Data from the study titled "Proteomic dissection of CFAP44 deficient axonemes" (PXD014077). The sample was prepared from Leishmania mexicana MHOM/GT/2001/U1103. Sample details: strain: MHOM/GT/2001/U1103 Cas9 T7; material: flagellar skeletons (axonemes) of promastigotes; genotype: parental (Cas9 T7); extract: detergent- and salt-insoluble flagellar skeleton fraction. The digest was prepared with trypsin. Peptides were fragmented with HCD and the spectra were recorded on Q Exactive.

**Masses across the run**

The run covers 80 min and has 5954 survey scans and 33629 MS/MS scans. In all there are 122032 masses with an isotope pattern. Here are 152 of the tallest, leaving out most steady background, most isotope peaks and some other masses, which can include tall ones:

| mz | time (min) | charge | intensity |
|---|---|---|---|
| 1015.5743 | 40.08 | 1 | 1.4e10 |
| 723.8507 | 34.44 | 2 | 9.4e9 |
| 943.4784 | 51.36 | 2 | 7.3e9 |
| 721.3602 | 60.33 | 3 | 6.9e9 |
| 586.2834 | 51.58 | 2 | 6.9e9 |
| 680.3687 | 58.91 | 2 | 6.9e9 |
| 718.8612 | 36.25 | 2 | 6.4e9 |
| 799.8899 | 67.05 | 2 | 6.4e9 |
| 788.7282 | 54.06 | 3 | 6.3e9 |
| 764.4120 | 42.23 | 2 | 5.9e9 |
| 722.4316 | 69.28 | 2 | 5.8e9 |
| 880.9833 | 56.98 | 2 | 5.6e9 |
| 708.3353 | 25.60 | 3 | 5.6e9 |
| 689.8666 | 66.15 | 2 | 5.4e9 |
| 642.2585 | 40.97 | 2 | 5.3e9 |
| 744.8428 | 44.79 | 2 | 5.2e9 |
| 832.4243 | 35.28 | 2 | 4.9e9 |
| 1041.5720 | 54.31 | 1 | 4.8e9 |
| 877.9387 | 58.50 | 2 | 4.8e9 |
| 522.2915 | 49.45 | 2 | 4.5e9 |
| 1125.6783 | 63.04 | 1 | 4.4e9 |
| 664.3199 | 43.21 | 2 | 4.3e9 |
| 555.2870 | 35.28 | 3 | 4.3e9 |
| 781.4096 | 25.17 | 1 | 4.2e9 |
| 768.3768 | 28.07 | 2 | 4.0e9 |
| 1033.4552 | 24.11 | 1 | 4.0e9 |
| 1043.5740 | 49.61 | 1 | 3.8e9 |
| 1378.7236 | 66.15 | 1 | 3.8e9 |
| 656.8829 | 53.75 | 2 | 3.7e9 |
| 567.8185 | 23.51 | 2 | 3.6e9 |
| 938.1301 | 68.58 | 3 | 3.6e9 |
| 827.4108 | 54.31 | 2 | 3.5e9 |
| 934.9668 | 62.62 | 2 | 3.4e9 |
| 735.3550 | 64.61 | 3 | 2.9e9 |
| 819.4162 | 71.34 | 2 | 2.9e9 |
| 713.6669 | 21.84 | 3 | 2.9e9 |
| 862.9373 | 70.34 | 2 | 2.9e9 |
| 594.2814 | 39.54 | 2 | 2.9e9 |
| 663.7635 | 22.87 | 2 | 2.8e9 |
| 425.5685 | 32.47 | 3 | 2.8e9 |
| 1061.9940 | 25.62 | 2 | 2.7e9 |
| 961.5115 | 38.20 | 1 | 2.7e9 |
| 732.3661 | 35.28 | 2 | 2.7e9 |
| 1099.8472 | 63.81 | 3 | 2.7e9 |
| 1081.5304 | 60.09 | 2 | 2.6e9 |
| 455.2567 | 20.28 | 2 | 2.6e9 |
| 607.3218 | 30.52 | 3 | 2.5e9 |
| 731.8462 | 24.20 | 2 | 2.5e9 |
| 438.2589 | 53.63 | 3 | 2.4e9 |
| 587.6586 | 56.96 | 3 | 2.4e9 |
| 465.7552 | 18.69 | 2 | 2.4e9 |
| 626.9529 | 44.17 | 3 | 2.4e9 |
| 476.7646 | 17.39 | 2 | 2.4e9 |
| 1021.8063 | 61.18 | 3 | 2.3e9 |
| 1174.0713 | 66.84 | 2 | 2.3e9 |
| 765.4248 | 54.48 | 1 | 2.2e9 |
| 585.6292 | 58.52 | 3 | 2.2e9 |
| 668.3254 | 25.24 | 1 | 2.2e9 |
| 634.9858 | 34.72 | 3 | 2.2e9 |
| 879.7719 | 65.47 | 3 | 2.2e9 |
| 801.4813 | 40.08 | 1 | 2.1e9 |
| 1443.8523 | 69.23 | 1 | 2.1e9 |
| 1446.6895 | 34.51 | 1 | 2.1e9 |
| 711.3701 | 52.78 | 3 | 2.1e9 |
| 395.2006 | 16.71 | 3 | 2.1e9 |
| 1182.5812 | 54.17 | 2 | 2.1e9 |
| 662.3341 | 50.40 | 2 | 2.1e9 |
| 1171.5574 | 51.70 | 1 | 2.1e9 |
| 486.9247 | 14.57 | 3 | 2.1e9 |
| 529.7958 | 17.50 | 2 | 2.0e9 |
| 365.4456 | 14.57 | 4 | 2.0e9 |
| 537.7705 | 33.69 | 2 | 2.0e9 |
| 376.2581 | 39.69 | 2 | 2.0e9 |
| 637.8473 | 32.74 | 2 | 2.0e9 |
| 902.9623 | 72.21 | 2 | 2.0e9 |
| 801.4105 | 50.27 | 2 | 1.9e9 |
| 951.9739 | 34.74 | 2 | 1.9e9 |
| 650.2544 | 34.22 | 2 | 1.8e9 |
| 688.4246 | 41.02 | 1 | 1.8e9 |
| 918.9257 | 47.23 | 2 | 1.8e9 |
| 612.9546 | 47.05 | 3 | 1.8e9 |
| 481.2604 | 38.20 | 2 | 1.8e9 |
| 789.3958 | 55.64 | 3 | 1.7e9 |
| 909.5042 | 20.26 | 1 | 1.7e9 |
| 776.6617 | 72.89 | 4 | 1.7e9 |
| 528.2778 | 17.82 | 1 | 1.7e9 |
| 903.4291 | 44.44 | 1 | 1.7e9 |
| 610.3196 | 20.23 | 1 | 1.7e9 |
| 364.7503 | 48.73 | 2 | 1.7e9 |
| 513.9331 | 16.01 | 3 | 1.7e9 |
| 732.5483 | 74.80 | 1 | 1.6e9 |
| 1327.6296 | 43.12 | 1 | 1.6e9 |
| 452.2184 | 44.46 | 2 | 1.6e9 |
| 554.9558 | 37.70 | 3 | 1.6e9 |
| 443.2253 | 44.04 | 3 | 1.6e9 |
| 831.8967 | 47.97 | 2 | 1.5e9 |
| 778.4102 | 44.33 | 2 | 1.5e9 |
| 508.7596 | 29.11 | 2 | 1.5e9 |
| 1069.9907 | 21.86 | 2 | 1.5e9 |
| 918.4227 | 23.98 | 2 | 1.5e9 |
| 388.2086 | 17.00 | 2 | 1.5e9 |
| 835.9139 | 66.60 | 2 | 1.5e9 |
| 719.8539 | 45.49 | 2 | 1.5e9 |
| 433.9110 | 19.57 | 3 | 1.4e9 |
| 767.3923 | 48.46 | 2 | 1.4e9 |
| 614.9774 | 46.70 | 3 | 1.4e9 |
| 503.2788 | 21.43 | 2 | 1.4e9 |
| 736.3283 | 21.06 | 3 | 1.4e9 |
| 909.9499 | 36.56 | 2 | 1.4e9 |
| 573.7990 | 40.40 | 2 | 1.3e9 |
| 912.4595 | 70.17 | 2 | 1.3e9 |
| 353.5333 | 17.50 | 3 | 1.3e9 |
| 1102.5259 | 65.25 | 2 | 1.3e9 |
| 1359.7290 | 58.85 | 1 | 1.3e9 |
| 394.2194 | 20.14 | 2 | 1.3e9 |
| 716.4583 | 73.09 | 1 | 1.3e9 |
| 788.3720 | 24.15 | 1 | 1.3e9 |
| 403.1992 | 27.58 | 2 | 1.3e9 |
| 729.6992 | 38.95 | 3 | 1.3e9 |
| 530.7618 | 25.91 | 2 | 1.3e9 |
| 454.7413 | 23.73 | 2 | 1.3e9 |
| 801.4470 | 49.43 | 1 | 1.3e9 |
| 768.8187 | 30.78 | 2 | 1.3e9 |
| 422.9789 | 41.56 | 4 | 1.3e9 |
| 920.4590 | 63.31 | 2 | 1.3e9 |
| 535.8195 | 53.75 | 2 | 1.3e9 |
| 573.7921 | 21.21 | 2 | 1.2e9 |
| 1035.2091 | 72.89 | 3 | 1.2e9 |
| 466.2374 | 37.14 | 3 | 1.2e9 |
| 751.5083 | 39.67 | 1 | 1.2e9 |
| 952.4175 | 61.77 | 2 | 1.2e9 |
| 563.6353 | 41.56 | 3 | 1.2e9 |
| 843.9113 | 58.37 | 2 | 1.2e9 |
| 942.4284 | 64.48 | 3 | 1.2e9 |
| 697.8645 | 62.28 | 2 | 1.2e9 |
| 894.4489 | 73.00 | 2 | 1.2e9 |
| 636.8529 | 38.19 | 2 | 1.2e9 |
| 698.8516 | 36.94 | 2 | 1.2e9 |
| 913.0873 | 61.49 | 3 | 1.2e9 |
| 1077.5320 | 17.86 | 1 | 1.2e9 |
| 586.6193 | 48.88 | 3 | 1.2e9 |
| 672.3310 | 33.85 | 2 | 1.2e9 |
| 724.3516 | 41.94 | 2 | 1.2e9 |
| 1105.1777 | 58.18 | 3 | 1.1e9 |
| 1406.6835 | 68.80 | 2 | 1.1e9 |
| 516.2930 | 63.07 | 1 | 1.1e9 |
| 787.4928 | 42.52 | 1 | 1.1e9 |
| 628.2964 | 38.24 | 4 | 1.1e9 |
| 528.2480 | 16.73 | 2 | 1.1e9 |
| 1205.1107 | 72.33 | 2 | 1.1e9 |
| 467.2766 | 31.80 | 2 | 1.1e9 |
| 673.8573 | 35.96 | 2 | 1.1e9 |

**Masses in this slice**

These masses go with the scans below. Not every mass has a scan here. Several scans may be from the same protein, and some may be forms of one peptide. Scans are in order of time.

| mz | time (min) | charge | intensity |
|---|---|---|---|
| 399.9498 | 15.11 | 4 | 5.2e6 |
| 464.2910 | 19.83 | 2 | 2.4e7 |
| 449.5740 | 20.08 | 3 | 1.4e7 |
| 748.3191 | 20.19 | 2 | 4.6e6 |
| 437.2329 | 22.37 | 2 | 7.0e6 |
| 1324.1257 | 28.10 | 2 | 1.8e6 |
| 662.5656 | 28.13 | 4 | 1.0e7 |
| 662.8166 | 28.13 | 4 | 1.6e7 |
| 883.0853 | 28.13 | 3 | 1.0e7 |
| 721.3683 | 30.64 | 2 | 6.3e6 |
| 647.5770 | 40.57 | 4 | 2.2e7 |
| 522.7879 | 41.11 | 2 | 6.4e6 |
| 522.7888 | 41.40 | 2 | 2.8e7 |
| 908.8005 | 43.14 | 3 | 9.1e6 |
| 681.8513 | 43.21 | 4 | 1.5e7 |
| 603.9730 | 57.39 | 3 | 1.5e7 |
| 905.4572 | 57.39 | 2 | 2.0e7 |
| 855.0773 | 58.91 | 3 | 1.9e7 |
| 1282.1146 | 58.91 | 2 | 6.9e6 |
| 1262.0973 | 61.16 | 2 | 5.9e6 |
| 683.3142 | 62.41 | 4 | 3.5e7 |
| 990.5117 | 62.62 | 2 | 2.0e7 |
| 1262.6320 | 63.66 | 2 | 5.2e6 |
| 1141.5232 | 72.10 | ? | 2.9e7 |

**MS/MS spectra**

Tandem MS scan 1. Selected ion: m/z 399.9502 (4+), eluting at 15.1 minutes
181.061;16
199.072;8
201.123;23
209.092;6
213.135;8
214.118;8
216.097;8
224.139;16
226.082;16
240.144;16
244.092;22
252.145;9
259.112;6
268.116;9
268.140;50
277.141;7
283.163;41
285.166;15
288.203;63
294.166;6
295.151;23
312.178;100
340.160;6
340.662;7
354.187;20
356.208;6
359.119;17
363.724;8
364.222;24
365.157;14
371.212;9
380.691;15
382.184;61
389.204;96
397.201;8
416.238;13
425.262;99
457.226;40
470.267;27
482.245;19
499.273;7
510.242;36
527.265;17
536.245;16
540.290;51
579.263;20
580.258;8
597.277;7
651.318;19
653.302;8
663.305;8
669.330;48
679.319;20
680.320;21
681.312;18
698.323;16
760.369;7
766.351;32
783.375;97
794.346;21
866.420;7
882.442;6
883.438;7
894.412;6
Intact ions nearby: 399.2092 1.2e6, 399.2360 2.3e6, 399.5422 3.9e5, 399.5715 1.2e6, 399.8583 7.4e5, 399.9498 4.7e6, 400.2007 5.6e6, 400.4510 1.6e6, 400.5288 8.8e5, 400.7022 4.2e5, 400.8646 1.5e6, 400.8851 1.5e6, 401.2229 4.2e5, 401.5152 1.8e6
Fragment assignments: 201.123 (int. TV) | 213.135 (y3^2) | 214.118 (int. VN) | 216.097 (int. QS) | 226.082 (int. NE-H2O) | 244.092 (int. NE) | 268.140 (b2-NH3) | 285.166 (b2) | 294.166 (y2-H2O) | 295.151 (y2-NH3) | 312.178 (y2) | 359.119 (int. NED) | 371.212 (a3) | 382.184 (b3-NH3) | 425.262 (y3) | 499.273 (a4) | 510.242 (b4-NH3) | 527.265 (b4) | 540.290 (y4) | 597.277 (b5-NH3) | 651.318 (y5-H2O) | 669.330 (y5) | 698.323 (b6-NH3) | 766.351 (y6-NH3) | 783.375 (y6) | 882.442 (y7) | 883.438 (y7 M+1)
Plausible peptides:
  QRNQSTVNEDIHR (99%)

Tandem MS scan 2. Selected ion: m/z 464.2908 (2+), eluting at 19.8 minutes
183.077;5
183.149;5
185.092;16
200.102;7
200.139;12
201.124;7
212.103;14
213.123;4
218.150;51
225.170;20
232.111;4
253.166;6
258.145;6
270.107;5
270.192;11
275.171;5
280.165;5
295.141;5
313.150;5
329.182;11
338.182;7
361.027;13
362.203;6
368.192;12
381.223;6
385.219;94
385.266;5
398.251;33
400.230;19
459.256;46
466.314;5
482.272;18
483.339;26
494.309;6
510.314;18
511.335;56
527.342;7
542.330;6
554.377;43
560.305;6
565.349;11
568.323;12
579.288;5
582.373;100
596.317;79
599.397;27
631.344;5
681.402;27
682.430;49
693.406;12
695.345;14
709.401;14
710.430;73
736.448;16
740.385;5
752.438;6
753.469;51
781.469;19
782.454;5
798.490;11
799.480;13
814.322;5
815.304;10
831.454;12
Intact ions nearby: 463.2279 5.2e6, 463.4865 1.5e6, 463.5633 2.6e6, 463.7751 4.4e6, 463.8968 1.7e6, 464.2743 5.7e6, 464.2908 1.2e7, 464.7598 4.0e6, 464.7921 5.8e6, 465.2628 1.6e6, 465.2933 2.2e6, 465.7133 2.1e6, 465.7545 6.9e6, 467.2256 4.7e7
Fragment assignments: 200.139 (y2-H2O) | 201.124 (y2-NH3) | 218.150 (y2) | 253.166 (b2-NH3) | 270.192 (b2) | 329.182 (y3-NH3) | 381.223 (b3-NH3) | 398.251 (b3) | 483.339 (a4) | 494.309 (b4-NH3) | 511.335 (b4) | 554.377 (a5) | 565.349 (b5-NH3) | 582.373 (b5) | 693.406 (b6-NH3) | 710.430 (b6) | 753.469 (a7) | 781.469 (b7)
Plausible peptides:
  RLQLAQAK (99%)
Probably mixed in: RIDPNIAK [z=2] - 385.219 (b3) | 482.272 (b4) | 542.330 (y5) | 596.317 (b5) | 709.401 (b6)

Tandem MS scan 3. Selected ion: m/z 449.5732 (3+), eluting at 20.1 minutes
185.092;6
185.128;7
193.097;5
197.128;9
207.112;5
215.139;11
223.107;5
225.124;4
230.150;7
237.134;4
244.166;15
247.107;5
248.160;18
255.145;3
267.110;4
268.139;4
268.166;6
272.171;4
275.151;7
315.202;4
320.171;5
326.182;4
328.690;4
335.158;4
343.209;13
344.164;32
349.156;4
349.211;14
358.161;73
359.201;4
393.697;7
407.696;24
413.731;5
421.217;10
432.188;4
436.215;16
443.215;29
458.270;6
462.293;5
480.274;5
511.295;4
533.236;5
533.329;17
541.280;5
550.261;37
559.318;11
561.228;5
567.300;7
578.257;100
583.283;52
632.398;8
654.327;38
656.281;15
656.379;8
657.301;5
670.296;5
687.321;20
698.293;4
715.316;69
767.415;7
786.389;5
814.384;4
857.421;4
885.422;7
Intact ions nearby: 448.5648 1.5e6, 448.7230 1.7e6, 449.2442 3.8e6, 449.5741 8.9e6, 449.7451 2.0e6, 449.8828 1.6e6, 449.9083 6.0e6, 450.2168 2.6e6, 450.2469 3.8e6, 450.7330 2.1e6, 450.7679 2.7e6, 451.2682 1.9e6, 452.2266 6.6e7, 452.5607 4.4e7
Fragment assignments: 185.128 (int. AL) | 197.128 (int. LT-H2O) | 215.139 (int. LT) | 230.150 (y2-H2O) | 237.134 (int. HV) | 248.160 (y2) | 267.110 (int. EH) | 320.171 (b2) | 349.156 (b5-H2O^2) | 349.211 (y3) | 358.161 (b5^2) | 407.696 (b6^2) | 421.217 (a3) | 432.188 (b3-NH3) | 443.215 (b7^2) | 462.293 (y4) | 533.329 (y5) | 541.280 (b9-H2O^2) | 550.261 (a4) | 561.228 (b4-NH3) | 578.257 (b4) | 632.398 (y6) | 687.321 (a5) | 698.293 (b5-NH3) | 715.316 (b5) | 786.389 (a6) | 814.384 (b6) | 857.421 (a7) | 885.422 (b7)
Plausible peptides:
  RYEEHVALTTK (99%)

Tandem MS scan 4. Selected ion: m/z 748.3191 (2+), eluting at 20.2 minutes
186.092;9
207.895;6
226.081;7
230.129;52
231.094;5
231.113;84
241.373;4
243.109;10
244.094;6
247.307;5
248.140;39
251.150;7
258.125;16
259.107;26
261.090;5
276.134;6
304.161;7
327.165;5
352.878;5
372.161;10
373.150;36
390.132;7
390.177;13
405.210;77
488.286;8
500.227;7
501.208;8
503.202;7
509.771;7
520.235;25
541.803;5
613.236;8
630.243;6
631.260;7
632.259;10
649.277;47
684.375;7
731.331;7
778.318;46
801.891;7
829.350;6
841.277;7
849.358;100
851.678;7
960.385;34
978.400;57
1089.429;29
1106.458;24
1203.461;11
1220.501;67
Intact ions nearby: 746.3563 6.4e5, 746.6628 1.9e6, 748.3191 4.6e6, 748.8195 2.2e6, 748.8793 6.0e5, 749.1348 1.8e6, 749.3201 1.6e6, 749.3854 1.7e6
Fragment assignments: 243.109 (int. NQ) | 248.140 (a2) | 258.125 (b2-H2O) | 259.107 (b2-NH3) | 276.134 (b2) | 304.161 (y2) | 373.150 (b3-NH3) | 390.177 (b3) | 405.210 (y3) | 500.227 (b4-H2O) | 501.208 (b4-NH3) | 520.235 (y4) | 649.277 (y5) | 778.318 (y6) | 829.350 (b7-H2O) | 849.358 (y7) | 960.385 (y8-H2O) | 978.400 (y8) | 1089.429 (y9-NH3) | 1106.458 (y9) | 1220.501 (y10)
Plausible peptides:
  QFNQEAEEDTER (99%)

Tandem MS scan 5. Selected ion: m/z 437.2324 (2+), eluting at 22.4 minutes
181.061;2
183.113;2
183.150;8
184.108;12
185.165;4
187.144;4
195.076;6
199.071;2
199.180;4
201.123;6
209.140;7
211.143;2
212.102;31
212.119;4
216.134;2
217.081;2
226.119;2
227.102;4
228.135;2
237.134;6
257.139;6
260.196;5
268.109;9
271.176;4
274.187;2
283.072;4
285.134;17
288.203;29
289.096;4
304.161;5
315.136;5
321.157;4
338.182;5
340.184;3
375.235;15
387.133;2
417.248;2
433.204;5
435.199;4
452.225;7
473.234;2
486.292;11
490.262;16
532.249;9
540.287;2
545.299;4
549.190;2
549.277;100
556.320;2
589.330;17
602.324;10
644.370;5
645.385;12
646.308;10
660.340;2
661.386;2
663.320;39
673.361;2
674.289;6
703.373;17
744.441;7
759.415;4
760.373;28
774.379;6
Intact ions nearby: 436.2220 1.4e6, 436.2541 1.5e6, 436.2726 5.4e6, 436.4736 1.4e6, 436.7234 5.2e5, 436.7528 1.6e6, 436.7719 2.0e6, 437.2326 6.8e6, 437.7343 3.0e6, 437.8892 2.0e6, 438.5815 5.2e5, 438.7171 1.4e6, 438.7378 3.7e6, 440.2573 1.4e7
Fragment assignments: 183.150 (a2) | 211.143 (b2) | 321.157 (y2-NH3) | 338.182 (y2) | 435.199 (y3-NH3) | 452.225 (y3) | 532.249 (y4-NH3) | 549.277 (y4) | 663.320 (y5) | 760.373 (y6)
Plausible peptides:
  IPNPNYR (99%)

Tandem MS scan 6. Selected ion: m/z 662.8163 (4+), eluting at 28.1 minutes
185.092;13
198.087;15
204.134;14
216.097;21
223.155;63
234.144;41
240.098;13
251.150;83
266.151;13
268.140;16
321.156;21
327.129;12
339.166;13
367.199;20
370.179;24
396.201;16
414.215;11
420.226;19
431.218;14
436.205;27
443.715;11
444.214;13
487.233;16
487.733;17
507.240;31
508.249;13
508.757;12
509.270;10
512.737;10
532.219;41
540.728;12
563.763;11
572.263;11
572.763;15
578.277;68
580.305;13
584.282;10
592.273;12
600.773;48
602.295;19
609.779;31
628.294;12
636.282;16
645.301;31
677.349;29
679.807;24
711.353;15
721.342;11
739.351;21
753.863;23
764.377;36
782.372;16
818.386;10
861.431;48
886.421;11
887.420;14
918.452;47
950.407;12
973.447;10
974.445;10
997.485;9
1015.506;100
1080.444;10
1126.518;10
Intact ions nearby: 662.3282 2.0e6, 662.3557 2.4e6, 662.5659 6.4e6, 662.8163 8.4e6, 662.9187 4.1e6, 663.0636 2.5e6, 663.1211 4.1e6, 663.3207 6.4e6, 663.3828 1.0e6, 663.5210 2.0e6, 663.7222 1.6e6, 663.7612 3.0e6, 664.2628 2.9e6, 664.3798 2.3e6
Fragment assignments: 185.092 (int. PS) | 198.087 (int. SQ-H2O) | 216.097 (int. SQ) | 223.155 (a2) | 234.144 (y2) | 251.150 (b2) | 339.166 (int. PGPS) | 370.179 (b6^2) | 396.201 (b3-H2O) | 414.215 (b3) | 431.218 (y9^2) | 436.205 (y4) | 443.715 (b7^2) | 444.214 (b7^2 M+1) | 487.233 (b8^2) | 487.733 (b8^2 M+1) | 507.240 (y5) | 509.270 (int. PGPSVA) | 572.263 (b10-H2O^2) | 572.763 (b10-H2O^2 M+1) | 578.277 (y6) | 584.282 (b5-H2O) | 600.773 (b11-H2O^2) | 602.295 (b5) | 609.779 (b11^2) | 645.301 (b12^2) | 677.349 (y7) | 679.807 (b13-H2O^2) | 711.353 (a6) | 721.342 (b6-H2O) | 739.351 (b6) | 764.377 (y8) | 861.431 (y9) | 886.421 (b7) | 887.420 (b7 M+1) | 918.452 (y10) | 973.447 (b8) | 974.445 (b8 M+1) | 997.485 (y11-H2O) | 1015.506 (y11)
Plausible peptides:
  HLYTSHFSSTGASQQPGPSVAASDSK picked at isotope +1 (98%)

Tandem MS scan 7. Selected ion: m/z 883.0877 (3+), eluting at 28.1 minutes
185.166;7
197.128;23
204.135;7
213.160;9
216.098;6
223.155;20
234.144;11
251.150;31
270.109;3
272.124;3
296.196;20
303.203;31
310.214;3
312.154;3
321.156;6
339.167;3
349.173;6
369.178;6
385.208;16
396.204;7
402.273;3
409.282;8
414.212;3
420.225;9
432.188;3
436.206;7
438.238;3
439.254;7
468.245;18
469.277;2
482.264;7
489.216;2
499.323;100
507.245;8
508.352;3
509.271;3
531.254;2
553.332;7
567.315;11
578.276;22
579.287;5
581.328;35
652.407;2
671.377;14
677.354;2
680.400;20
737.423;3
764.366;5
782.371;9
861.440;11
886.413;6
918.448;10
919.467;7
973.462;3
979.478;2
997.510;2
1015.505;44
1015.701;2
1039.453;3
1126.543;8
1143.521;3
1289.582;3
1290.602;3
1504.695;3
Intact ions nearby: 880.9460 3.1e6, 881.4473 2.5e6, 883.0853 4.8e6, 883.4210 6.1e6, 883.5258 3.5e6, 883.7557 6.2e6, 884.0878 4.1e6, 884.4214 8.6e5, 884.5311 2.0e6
Fragment assignments: 216.098 (int. GAS) | 223.155 (a2) | 234.144 (y2) | 251.150 (b2) | 339.167 (int. PGPS) | 349.173 (y3) | 396.204 (b3-H2O) | 414.212 (b3) | 436.206 (y4) | 438.238 (int. PGPSV) | 507.245 (y5) | 509.271 (int. PGPSVA) | 578.276 (y6) | 677.354 (y7) | 764.366 (y8) | 861.440 (y9) | 886.413 (b7) | 918.448 (y10) | 973.462 (b8) | 997.510 (y11-H2O) | 1015.505 (y11) | 1126.543 (y12-NH3) | 1143.521 (b10-H2O) | 1289.582 (b12) | 1504.695 (b14)
Plausible peptides:
  HLYTSHFSSTGASQQPGPSVAASDSK (99%)

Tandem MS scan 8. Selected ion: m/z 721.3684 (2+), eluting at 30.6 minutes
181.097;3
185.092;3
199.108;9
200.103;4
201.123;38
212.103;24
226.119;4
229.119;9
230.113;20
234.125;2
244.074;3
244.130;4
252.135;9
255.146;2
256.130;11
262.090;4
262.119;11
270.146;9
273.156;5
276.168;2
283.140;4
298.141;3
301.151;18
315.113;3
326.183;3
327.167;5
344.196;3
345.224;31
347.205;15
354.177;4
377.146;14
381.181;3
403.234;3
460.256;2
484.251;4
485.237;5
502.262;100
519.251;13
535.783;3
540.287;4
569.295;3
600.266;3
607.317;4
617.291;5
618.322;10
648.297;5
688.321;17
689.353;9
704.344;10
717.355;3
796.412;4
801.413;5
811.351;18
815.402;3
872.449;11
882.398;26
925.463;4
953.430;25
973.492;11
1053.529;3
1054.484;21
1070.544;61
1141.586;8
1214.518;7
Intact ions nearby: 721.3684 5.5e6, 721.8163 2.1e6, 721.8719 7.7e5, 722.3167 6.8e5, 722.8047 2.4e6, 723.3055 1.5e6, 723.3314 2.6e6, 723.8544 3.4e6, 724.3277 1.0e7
Fragment assignments: 181.097 (int. PT-H2O) | 199.108 (int. PT) | 200.103 (int. GAA) | 212.103 (b3-H2O) | 230.113 (b3) | 252.135 (int. APT-H2O) | 270.146 (int. APT) | 273.156 (a4) | 283.140 (b4-H2O) | 301.151 (b4) | 354.177 (b5-H2O) | 484.251 (y4-H2O) | 485.237 (y4-NH3) | 502.262 (y4) | 535.783 (y10^2) | 569.295 (int. PTAIAD) | 600.266 (y5-NH3) | 617.291 (y5) | 688.321 (y6) | 801.413 (y7) | 872.449 (y8) | 973.492 (y9) | 1053.529 (y10-NH3) | 1070.544 (y10) | 1141.586 (y11)
Plausible peptides:
  ATGAAPTAIADPTER (99%)

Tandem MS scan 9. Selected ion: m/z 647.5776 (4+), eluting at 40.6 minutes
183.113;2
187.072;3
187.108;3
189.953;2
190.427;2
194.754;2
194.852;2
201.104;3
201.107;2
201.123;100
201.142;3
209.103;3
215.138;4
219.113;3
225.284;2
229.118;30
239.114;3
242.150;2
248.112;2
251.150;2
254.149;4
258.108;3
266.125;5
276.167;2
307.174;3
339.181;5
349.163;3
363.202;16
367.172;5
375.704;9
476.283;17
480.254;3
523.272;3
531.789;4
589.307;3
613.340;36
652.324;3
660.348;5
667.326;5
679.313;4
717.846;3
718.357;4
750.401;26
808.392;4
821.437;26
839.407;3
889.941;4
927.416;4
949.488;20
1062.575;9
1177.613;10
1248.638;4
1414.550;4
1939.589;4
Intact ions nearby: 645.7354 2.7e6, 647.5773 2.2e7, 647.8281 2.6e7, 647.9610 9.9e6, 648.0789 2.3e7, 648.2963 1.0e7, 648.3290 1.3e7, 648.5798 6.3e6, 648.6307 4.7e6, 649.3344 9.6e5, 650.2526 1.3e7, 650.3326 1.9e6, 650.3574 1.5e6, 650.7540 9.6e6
Fragment assignments: 187.072 (int. DA) | 187.108 (int. SV) | 201.123 (a2) | 209.103 (int. AH) | 215.138 (int. LT) | 229.118 (b2) | 239.114 (int. HT) | 242.150 (int. LQ) | 251.150 (int. HL) | 258.108 (int. DAA) | 266.125 (int. GAH) | 276.167 (y2) | 307.174 (y5^2) | 363.202 (y3) | 367.172 (int. TGAH) | 375.704 (y6^2) | 476.283 (y4) | 523.272 (y9-NH3^2) | 531.789 (y9^2) | 589.307 (y10^2) | 613.340 (y5) | 660.348 (y12^2) | 717.846 (y13^2) | 750.401 (y6) | 821.437 (y7) | 839.407 (y16^2) | 889.941 (y17^2) | 949.488 (y8) | 1062.575 (y9) | 1177.613 (y10) | 1248.638 (y11)
Plausible peptides:
  DLLTGAHTTGSVDAADLQAHHLSTR (99%)

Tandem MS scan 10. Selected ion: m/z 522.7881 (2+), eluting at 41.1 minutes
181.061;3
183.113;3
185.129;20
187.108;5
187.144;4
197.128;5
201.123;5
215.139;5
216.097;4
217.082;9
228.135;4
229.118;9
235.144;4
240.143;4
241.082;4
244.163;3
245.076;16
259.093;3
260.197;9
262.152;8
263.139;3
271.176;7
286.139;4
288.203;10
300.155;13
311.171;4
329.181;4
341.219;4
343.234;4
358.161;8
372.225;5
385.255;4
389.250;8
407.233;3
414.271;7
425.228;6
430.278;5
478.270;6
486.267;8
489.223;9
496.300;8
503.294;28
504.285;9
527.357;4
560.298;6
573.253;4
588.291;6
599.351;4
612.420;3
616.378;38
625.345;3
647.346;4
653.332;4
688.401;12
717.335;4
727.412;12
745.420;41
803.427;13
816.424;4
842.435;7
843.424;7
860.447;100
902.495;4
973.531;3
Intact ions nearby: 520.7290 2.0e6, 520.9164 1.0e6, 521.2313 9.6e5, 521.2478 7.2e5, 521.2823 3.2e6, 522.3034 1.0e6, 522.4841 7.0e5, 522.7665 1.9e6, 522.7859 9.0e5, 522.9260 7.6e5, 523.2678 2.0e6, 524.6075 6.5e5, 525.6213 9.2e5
Fragment assignments: 185.129 (b2) | 187.144 (int. TL-CO) | 197.128 (int. TL-H2O) | 201.123 (int. LD-CO) | 215.139 (int. TL) | 216.097 (int. NT) | 217.082 (int. DE-CO) | 228.135 (int. LN) | 229.118 (int. LD) | 245.076 (int. DE) | 271.176 (y2-NH3) | 288.203 (y2) | 300.155 (b3) | 311.171 (int. LNT-H2O) | 329.181 (int. LNT) | 358.161 (int. LDE) | 372.225 (y3-NH3) | 389.250 (y3) | 486.267 (y4-NH3) | 503.294 (y4) | 599.351 (y5-NH3) | 616.378 (y5) | 727.412 (y6-H2O) | 745.420 (y6) | 842.435 (y7-H2O) | 843.424 (y7-NH3) | 860.447 (y7) | 973.531 (y8)
Plausible peptides:
  ALDELNTLR (99%)

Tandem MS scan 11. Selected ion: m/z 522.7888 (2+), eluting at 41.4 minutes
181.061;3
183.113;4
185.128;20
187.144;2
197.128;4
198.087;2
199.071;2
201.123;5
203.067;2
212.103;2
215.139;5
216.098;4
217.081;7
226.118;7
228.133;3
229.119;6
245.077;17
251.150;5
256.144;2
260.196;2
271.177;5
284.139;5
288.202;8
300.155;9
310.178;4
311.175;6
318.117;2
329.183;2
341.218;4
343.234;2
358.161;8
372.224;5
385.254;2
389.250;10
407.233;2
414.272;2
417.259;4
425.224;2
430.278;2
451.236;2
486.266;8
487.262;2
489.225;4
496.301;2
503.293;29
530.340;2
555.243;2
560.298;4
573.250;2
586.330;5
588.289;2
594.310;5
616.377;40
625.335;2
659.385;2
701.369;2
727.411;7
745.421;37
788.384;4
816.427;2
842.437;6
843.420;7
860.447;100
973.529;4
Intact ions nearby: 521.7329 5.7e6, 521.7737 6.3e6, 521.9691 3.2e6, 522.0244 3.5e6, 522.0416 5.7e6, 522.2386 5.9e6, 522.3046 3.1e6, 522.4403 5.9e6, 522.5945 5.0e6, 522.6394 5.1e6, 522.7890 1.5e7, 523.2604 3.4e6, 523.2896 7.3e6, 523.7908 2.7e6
The same precursor as scan 10 and at about the same time. Recurring here: scan 10's b3, y2, y3, y4, y5, y6, y7 and y8.
Fragment assignments: 185.128 (b2) | 187.144 (int. TL-CO) | 197.128 (int. TL-H2O) | 198.087 (int. NT-H2O) | 201.123 (int. LD-CO) | 215.139 (int. TL) | 216.098 (int. NT) | 217.081 (int. DE-CO) | 228.133 (int. LN) | 229.119 (int. LD) | 245.077 (int. DE) | 271.177 (y2-NH3) | 288.202 (y2) | 300.155 (b3) | 329.183 (int. LNT) | 358.161 (int. LDE) | 372.224 (y3-NH3) | 389.250 (y3) | 486.266 (y4-NH3) | 503.293 (y4) | 616.377 (y5) | 727.411 (y6-H2O) | 745.421 (y6) | 842.437 (y7-H2O) | 843.420 (y7-NH3) | 860.447 (y7) | 973.529 (y8)
Plausible peptides:
  ALDELNTLR (99%)

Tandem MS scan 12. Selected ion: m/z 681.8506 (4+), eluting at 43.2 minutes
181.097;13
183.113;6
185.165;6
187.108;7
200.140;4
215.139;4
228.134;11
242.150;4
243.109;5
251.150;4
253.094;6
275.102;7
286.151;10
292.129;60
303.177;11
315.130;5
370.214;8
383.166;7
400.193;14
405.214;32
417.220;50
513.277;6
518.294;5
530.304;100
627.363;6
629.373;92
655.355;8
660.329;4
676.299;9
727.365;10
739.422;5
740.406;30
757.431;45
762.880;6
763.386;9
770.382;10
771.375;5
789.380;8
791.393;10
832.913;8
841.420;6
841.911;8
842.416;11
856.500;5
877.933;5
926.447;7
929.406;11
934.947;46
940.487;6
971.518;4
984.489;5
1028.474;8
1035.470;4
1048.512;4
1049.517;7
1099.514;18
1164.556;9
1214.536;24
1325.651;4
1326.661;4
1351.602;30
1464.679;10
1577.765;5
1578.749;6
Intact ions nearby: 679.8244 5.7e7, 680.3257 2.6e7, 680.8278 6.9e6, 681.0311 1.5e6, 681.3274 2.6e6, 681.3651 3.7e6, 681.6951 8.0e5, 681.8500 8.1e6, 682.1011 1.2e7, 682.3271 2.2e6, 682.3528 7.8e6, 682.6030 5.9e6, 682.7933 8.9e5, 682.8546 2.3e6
Fragment assignments: 200.140 (int. VQ-CO) | 228.134 (int. VQ) | 242.150 (int. QL) | 243.109 (int. NQ) | 251.150 (int. LH) | 253.094 (int. HD) | 275.102 (b2-NH3) | 286.151 (y2-NH3) | 292.129 (b2) | 303.177 (y2) | 315.130 (int. DQA) | 400.193 (y3-NH3) | 405.214 (b3) | 417.220 (y3) | 513.277 (y4-NH3) | 518.294 (b4) | 530.304 (y4) | 627.363 (a5) | 629.373 (y5) | 655.355 (b5) | 727.365 (b12^2) | 740.406 (y6-NH3) | 757.431 (y6) | 762.880 (b13^2) | 763.386 (b13^2 M+1) | 770.382 (b6) | 791.393 (b14^2) | 832.913 (b15-H2O^2) | 841.420 (b7) | 841.911 (b15^2) | 842.416 (b15^2 M+1) | 856.500 (y7) | 934.947 (b17^2) | 940.487 (b8) | 971.518 (y8) | 984.489 (b18^2) | 1048.512 (b19^2) | 1325.651 (b11) | 1326.661 (b11 M+1)
Plausible peptides:
  YQLLHDAVNRDQAGTADVQVLNQR (99%)

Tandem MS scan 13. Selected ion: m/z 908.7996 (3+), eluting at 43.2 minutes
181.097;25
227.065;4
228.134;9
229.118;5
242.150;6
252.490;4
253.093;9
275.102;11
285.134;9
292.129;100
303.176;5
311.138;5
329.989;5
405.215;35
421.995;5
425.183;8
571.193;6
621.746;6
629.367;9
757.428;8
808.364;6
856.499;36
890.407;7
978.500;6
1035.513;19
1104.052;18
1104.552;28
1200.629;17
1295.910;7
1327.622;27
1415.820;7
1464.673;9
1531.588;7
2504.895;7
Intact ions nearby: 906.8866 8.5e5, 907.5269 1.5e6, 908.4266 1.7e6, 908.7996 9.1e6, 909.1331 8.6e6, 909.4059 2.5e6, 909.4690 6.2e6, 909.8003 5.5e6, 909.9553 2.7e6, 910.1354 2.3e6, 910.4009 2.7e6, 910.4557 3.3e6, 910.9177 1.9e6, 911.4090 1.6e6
Same neutral mass as scan 12, in a different charge state and at about the same time. Shared peaks include that scan's b2, b3, y2, y5, y6 and y7.
Fragment assignments: 228.134 (int. VQ) | 242.150 (int. QL) | 253.093 (int. HD) | 275.102 (b2-NH3) | 292.129 (b2) | 303.176 (y2) | 405.215 (b3) | 629.367 (y5) | 757.428 (y6) | 856.499 (y7) | 1035.513 (y19^2) | 1104.052 (y20^2) | 1104.552 (y20^2 M+1) | 1200.629 (y11)
Plausible peptides:
  YQLLHDAVNRDQAGTADVQVLNQR (90%)

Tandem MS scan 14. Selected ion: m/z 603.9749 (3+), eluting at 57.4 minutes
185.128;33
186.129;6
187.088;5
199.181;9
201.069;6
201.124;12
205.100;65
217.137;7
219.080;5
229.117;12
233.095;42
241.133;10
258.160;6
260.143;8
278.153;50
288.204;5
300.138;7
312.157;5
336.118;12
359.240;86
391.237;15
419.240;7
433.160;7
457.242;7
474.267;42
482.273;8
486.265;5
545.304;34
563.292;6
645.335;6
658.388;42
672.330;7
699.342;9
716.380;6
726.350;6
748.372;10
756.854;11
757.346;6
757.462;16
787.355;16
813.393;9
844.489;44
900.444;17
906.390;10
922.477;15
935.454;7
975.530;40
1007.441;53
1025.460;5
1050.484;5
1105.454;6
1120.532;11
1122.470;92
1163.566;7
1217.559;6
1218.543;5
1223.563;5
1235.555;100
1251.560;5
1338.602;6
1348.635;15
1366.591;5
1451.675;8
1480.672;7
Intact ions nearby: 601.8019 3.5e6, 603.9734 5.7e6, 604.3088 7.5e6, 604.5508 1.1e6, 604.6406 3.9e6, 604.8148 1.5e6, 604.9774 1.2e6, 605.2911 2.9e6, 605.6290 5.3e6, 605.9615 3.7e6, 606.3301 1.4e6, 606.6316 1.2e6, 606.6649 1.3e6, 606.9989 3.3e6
Fragment assignments: 185.128 (b2) | 186.129 (b2 M+1) | 260.143 (y2-H2O) | 278.153 (y2) | 391.237 (y3) | 563.292 (y5) | 699.342 (y12^2) | 726.350 (y6) | 756.854 (y13^2) | 813.393 (y14^2)
Plausible peptides:
  ALIDTLRDGEYGDIMK (90%)

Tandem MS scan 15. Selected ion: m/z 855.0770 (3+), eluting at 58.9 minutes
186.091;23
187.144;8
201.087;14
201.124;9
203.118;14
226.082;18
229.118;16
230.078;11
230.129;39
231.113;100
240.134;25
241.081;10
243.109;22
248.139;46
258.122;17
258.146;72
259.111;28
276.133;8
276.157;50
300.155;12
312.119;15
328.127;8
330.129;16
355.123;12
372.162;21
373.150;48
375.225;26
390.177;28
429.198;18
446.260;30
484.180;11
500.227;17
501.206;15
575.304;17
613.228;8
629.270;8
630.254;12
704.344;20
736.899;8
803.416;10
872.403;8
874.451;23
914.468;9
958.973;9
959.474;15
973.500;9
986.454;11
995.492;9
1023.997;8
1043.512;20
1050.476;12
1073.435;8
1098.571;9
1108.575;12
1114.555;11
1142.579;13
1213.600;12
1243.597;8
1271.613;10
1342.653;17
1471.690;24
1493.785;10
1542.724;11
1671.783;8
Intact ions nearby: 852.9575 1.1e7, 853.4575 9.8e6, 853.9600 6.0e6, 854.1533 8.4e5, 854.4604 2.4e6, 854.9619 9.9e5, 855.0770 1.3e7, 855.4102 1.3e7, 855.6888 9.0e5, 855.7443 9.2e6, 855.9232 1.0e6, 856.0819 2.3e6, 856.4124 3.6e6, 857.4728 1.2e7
Fragment assignments: 201.087 (int. EA) | 201.124 (int. VE-CO) | 229.118 (int. VE) | 243.109 (int. NQ) | 248.139 (a2) | 258.122 (b2-H2O) | 258.146 (y2-H2O) | 259.111 (b2-NH3) | 276.133 (b2) | 276.157 (y2) | 300.155 (int. AVE) | 312.119 (int. EAE-H2O) | 330.129 (int. EAE) | 372.162 (b3-H2O) | 373.150 (b3-NH3) | 375.225 (y3) | 390.177 (b3) | 429.198 (int. AVEE) | 446.260 (y4) | 500.227 (b4-H2O) | 501.206 (b4-NH3) | 575.304 (y5) | 629.270 (b5-H2O) | 630.254 (b5-NH3) | 704.344 (y6) | 736.899 (y13^2) | 803.416 (y7) | 872.403 (b15-NH3^2) | 874.451 (y8) | 958.973 (y17^2) | 959.474 (y17^2 M+1) | 986.454 (b17-NH3^2) | 1050.476 (b18-H2O^2)
Plausible peptides:
  QFNQEAEEDTERIVAVEEAVEK (99%)

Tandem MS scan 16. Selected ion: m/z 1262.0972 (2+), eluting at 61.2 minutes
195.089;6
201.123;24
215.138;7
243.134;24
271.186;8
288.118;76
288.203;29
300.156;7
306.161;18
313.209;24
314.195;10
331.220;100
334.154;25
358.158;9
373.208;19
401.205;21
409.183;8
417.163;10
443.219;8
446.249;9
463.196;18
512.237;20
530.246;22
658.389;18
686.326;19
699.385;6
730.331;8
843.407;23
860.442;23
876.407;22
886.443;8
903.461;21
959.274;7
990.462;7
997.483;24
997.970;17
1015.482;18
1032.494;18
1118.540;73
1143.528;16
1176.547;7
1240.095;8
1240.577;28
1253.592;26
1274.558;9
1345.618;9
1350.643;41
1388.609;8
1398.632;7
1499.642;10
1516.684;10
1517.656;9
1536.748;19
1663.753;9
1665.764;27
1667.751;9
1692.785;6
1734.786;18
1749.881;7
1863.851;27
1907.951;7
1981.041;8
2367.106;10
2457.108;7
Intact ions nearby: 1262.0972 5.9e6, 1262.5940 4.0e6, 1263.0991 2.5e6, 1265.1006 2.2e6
Fragment assignments: 201.123 (int. TV) | 215.138 (int. IE-CO) | 243.134 (int. IE) | 288.118 (b3) | 300.156 (int. ADI) | 313.209 (y2-H2O) | 314.195 (y2-NH3) | 331.220 (y2) | 358.158 (int. DIE) | 373.208 (a4) | 401.205 (b4) | 446.249 (y3) | 512.237 (b5-H2O) | 530.246 (b5) | 686.326 (y5-NH3) | 843.407 (b8) | 876.407 (y14^2) | 886.443 (y7-NH3) | 903.461 (y7) | 990.462 (b9) | 997.483 (y16^2) | 1015.482 (y8-NH3) | 1032.494 (y8) | 1118.540 (b10) | 1143.528 (y9-NH3) | 1253.592 (parent-NH3^2) | 1274.558 (y10-NH3) | 1345.618 (b12-H2O) | 1388.609 (y11-NH3) | 1516.684 (y12-NH3) | 1663.753 (y13-NH3) | 1734.786 (y14-NH3) | 1863.851 (y15-NH3)
Plausible peptides:
  TADIELEAFQNMQETVQEDRR (99%)

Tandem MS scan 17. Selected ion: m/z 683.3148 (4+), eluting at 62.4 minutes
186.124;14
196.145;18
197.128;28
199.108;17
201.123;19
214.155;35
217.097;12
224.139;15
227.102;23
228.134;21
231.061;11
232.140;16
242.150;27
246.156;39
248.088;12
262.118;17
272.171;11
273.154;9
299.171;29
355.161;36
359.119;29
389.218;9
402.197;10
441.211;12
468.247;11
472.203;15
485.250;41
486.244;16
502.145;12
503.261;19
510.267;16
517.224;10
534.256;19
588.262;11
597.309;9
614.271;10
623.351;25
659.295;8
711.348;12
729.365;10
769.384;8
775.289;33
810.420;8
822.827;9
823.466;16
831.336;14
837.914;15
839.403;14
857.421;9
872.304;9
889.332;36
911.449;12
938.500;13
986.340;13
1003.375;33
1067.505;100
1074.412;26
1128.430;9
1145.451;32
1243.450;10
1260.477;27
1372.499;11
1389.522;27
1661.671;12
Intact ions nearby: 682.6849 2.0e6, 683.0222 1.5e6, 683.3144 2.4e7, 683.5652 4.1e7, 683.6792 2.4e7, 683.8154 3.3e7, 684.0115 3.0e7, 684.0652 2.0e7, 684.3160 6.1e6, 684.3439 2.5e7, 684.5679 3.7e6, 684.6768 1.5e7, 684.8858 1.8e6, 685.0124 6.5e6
Fragment assignments: nothing assigned
Plausible peptides: no confident match

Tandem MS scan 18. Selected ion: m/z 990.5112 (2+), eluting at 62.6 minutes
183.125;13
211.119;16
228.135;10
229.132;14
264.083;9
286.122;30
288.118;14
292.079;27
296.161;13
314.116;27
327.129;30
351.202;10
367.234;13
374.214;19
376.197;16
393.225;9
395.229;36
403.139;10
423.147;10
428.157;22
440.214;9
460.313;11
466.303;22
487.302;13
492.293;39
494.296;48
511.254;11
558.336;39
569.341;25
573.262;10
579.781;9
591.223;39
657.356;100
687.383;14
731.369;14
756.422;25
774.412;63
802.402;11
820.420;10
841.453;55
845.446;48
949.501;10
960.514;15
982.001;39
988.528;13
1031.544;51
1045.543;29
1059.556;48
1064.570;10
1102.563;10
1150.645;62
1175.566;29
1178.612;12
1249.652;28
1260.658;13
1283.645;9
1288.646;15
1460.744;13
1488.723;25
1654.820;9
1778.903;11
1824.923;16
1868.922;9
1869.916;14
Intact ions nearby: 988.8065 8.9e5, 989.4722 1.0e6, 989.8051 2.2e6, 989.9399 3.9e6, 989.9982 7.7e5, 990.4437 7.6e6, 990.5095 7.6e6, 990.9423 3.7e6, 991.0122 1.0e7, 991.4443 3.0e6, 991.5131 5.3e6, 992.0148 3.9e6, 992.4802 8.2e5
Fragment assignments: nothing assigned
Plausible peptides: unassigned

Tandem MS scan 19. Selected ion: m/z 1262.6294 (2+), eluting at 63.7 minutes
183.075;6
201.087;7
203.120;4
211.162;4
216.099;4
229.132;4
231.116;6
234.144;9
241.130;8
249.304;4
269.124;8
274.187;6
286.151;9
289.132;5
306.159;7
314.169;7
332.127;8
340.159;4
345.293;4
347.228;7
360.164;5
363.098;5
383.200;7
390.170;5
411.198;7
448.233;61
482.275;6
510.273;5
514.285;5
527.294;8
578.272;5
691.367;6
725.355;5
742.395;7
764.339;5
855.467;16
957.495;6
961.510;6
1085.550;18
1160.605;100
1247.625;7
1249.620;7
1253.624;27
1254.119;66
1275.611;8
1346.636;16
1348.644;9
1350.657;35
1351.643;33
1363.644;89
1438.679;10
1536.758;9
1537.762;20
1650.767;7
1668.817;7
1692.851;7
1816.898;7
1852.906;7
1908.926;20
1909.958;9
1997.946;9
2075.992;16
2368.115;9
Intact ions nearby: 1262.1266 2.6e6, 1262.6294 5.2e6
Fragment assignments: 183.075 (int. EA-H2O) | 201.087 (int. EA) | 216.099 (int. QS) | 269.124 (b2-NH3) | 286.151 (b2) | 289.132 (y2-NH3) | 306.159 (y2) | 314.169 (int. LEA) | 340.159 (b3-NH3) | 360.164 (y3-NH3) | 411.198 (b4-NH3) | 448.233 (y4) | 510.273 (b5-NH3) | 527.294 (b5) | 725.355 (b8-NH3) | 742.395 (b8) | 855.467 (b9) | 961.510 (y9) | 1085.550 (b11) | 1160.605 (y11) | 1253.624 (parent-NH3^2) | 1254.119 (parent-NH3^2 M+1) | 1275.611 (y12) | 1346.636 (b13-NH3) | 1363.644 (b13) | 1438.679 (y13) | 1650.767 (y15-H2O) | 1668.817 (y15) | 1816.898 (b18-NH3) | 1852.906 (y17) | 1909.958 (y18) | 2075.992 (b20)
Plausible peptides:
  REAAVSGAITEYDAQSALLEAAMR picked at isotope +1 (99%)

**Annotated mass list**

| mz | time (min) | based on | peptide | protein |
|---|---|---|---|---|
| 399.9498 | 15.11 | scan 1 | QRNQSTVNEDIHR | Dynein regulatory complex protein 10 (E9AQV3) |
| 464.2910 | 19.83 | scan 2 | RLQLAQAK | Dynein regulatory complex protein 10 (E9AQV3) |
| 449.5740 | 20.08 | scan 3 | RYEEHVALTTK | Dynein regulatory complex protein 10 (E9AQV3) |
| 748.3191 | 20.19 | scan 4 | QFNQEAEEDTER | Dynein regulatory complex protein 10 (E9AQV3) |
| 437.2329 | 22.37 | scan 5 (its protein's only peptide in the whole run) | IPNPNYR | Calreticulin (E9B259) (rests on one peptide) |
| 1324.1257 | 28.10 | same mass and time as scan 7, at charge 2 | HLYTSHFSSTGASQQPGPSVAASDSK | Dynein regulatory complex protein 10 (E9AQV3) |
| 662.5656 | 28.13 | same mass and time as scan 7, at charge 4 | HLYTSHFSSTGASQQPGPSVAASDSK | Dynein regulatory complex protein 10 (E9AQV3) |
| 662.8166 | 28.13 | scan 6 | HLYTSHFSSTGASQQPGPSVAASDSK picked at isotope +1 | Dynein regulatory complex protein 10 (E9AQV3) |
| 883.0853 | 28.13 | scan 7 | HLYTSHFSSTGASQQPGPSVAASDSK | Dynein regulatory complex protein 10 (E9AQV3) |
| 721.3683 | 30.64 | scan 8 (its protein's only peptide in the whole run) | ATGAAPTAIADPTER | NAD(P)-binding domain-containing protein (E9ANW6) (rests on one peptide) |
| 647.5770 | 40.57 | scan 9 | DLLTGAHTTGSVDAADLQAHHLSTR | Dynein regulatory complex protein 10 (E9AQV3) |
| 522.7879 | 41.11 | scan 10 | ALDELNTLR | Dynein regulatory complex protein 10 (E9AQV3) |
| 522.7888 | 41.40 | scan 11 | ALDELNTLR | Dynein regulatory complex protein 10 (E9AQV3) |
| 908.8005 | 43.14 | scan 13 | YQLLHDAVNRDQAGTADVQVLNQR | Dynein regulatory complex protein 10 (E9AQV3) |
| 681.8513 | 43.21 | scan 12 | YQLLHDAVNRDQAGTADVQVLNQR | Dynein regulatory complex protein 10 (E9AQV3) |
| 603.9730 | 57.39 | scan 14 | ALIDTLRDGEYGDIMK | Dynein regulatory complex protein 10 (E9AQV3) |
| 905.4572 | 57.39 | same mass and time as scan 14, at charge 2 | ALIDTLRDGEYGDIMK | Dynein regulatory complex protein 10 (E9AQV3) |
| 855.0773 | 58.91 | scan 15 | QFNQEAEEDTERIVAVEEAVEK | Dynein regulatory complex protein 10 (E9AQV3) |
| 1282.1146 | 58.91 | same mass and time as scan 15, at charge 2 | QFNQEAEEDTERIVAVEEAVEK | Dynein regulatory complex protein 10 (E9AQV3) |
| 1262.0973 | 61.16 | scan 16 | TADIELEAFQNMQETVQEDRR | Dynein regulatory complex protein 10 (E9AQV3) |
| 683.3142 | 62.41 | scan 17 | unknown | - |
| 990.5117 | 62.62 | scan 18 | unknown | - |
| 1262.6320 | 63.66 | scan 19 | REAAVSGAITEYDAQSALLEAAMR picked at isotope +1 | Dynein regulatory complex protein 10 (E9AQV3) |
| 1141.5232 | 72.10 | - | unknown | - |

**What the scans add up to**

- Scans 1, 2, 3, 4, 6, 7, 9, 10, 11, 12, 13, 14, 15, 16 and 19: 12 peptides of Dynein regulatory complex protein 10 (LMXM_16_1410, E9AQV3). These scans cover residues 58-68, 178-218, 223-248, 279-315, 347-367, 387-403 and 409-454 of its 522 residues.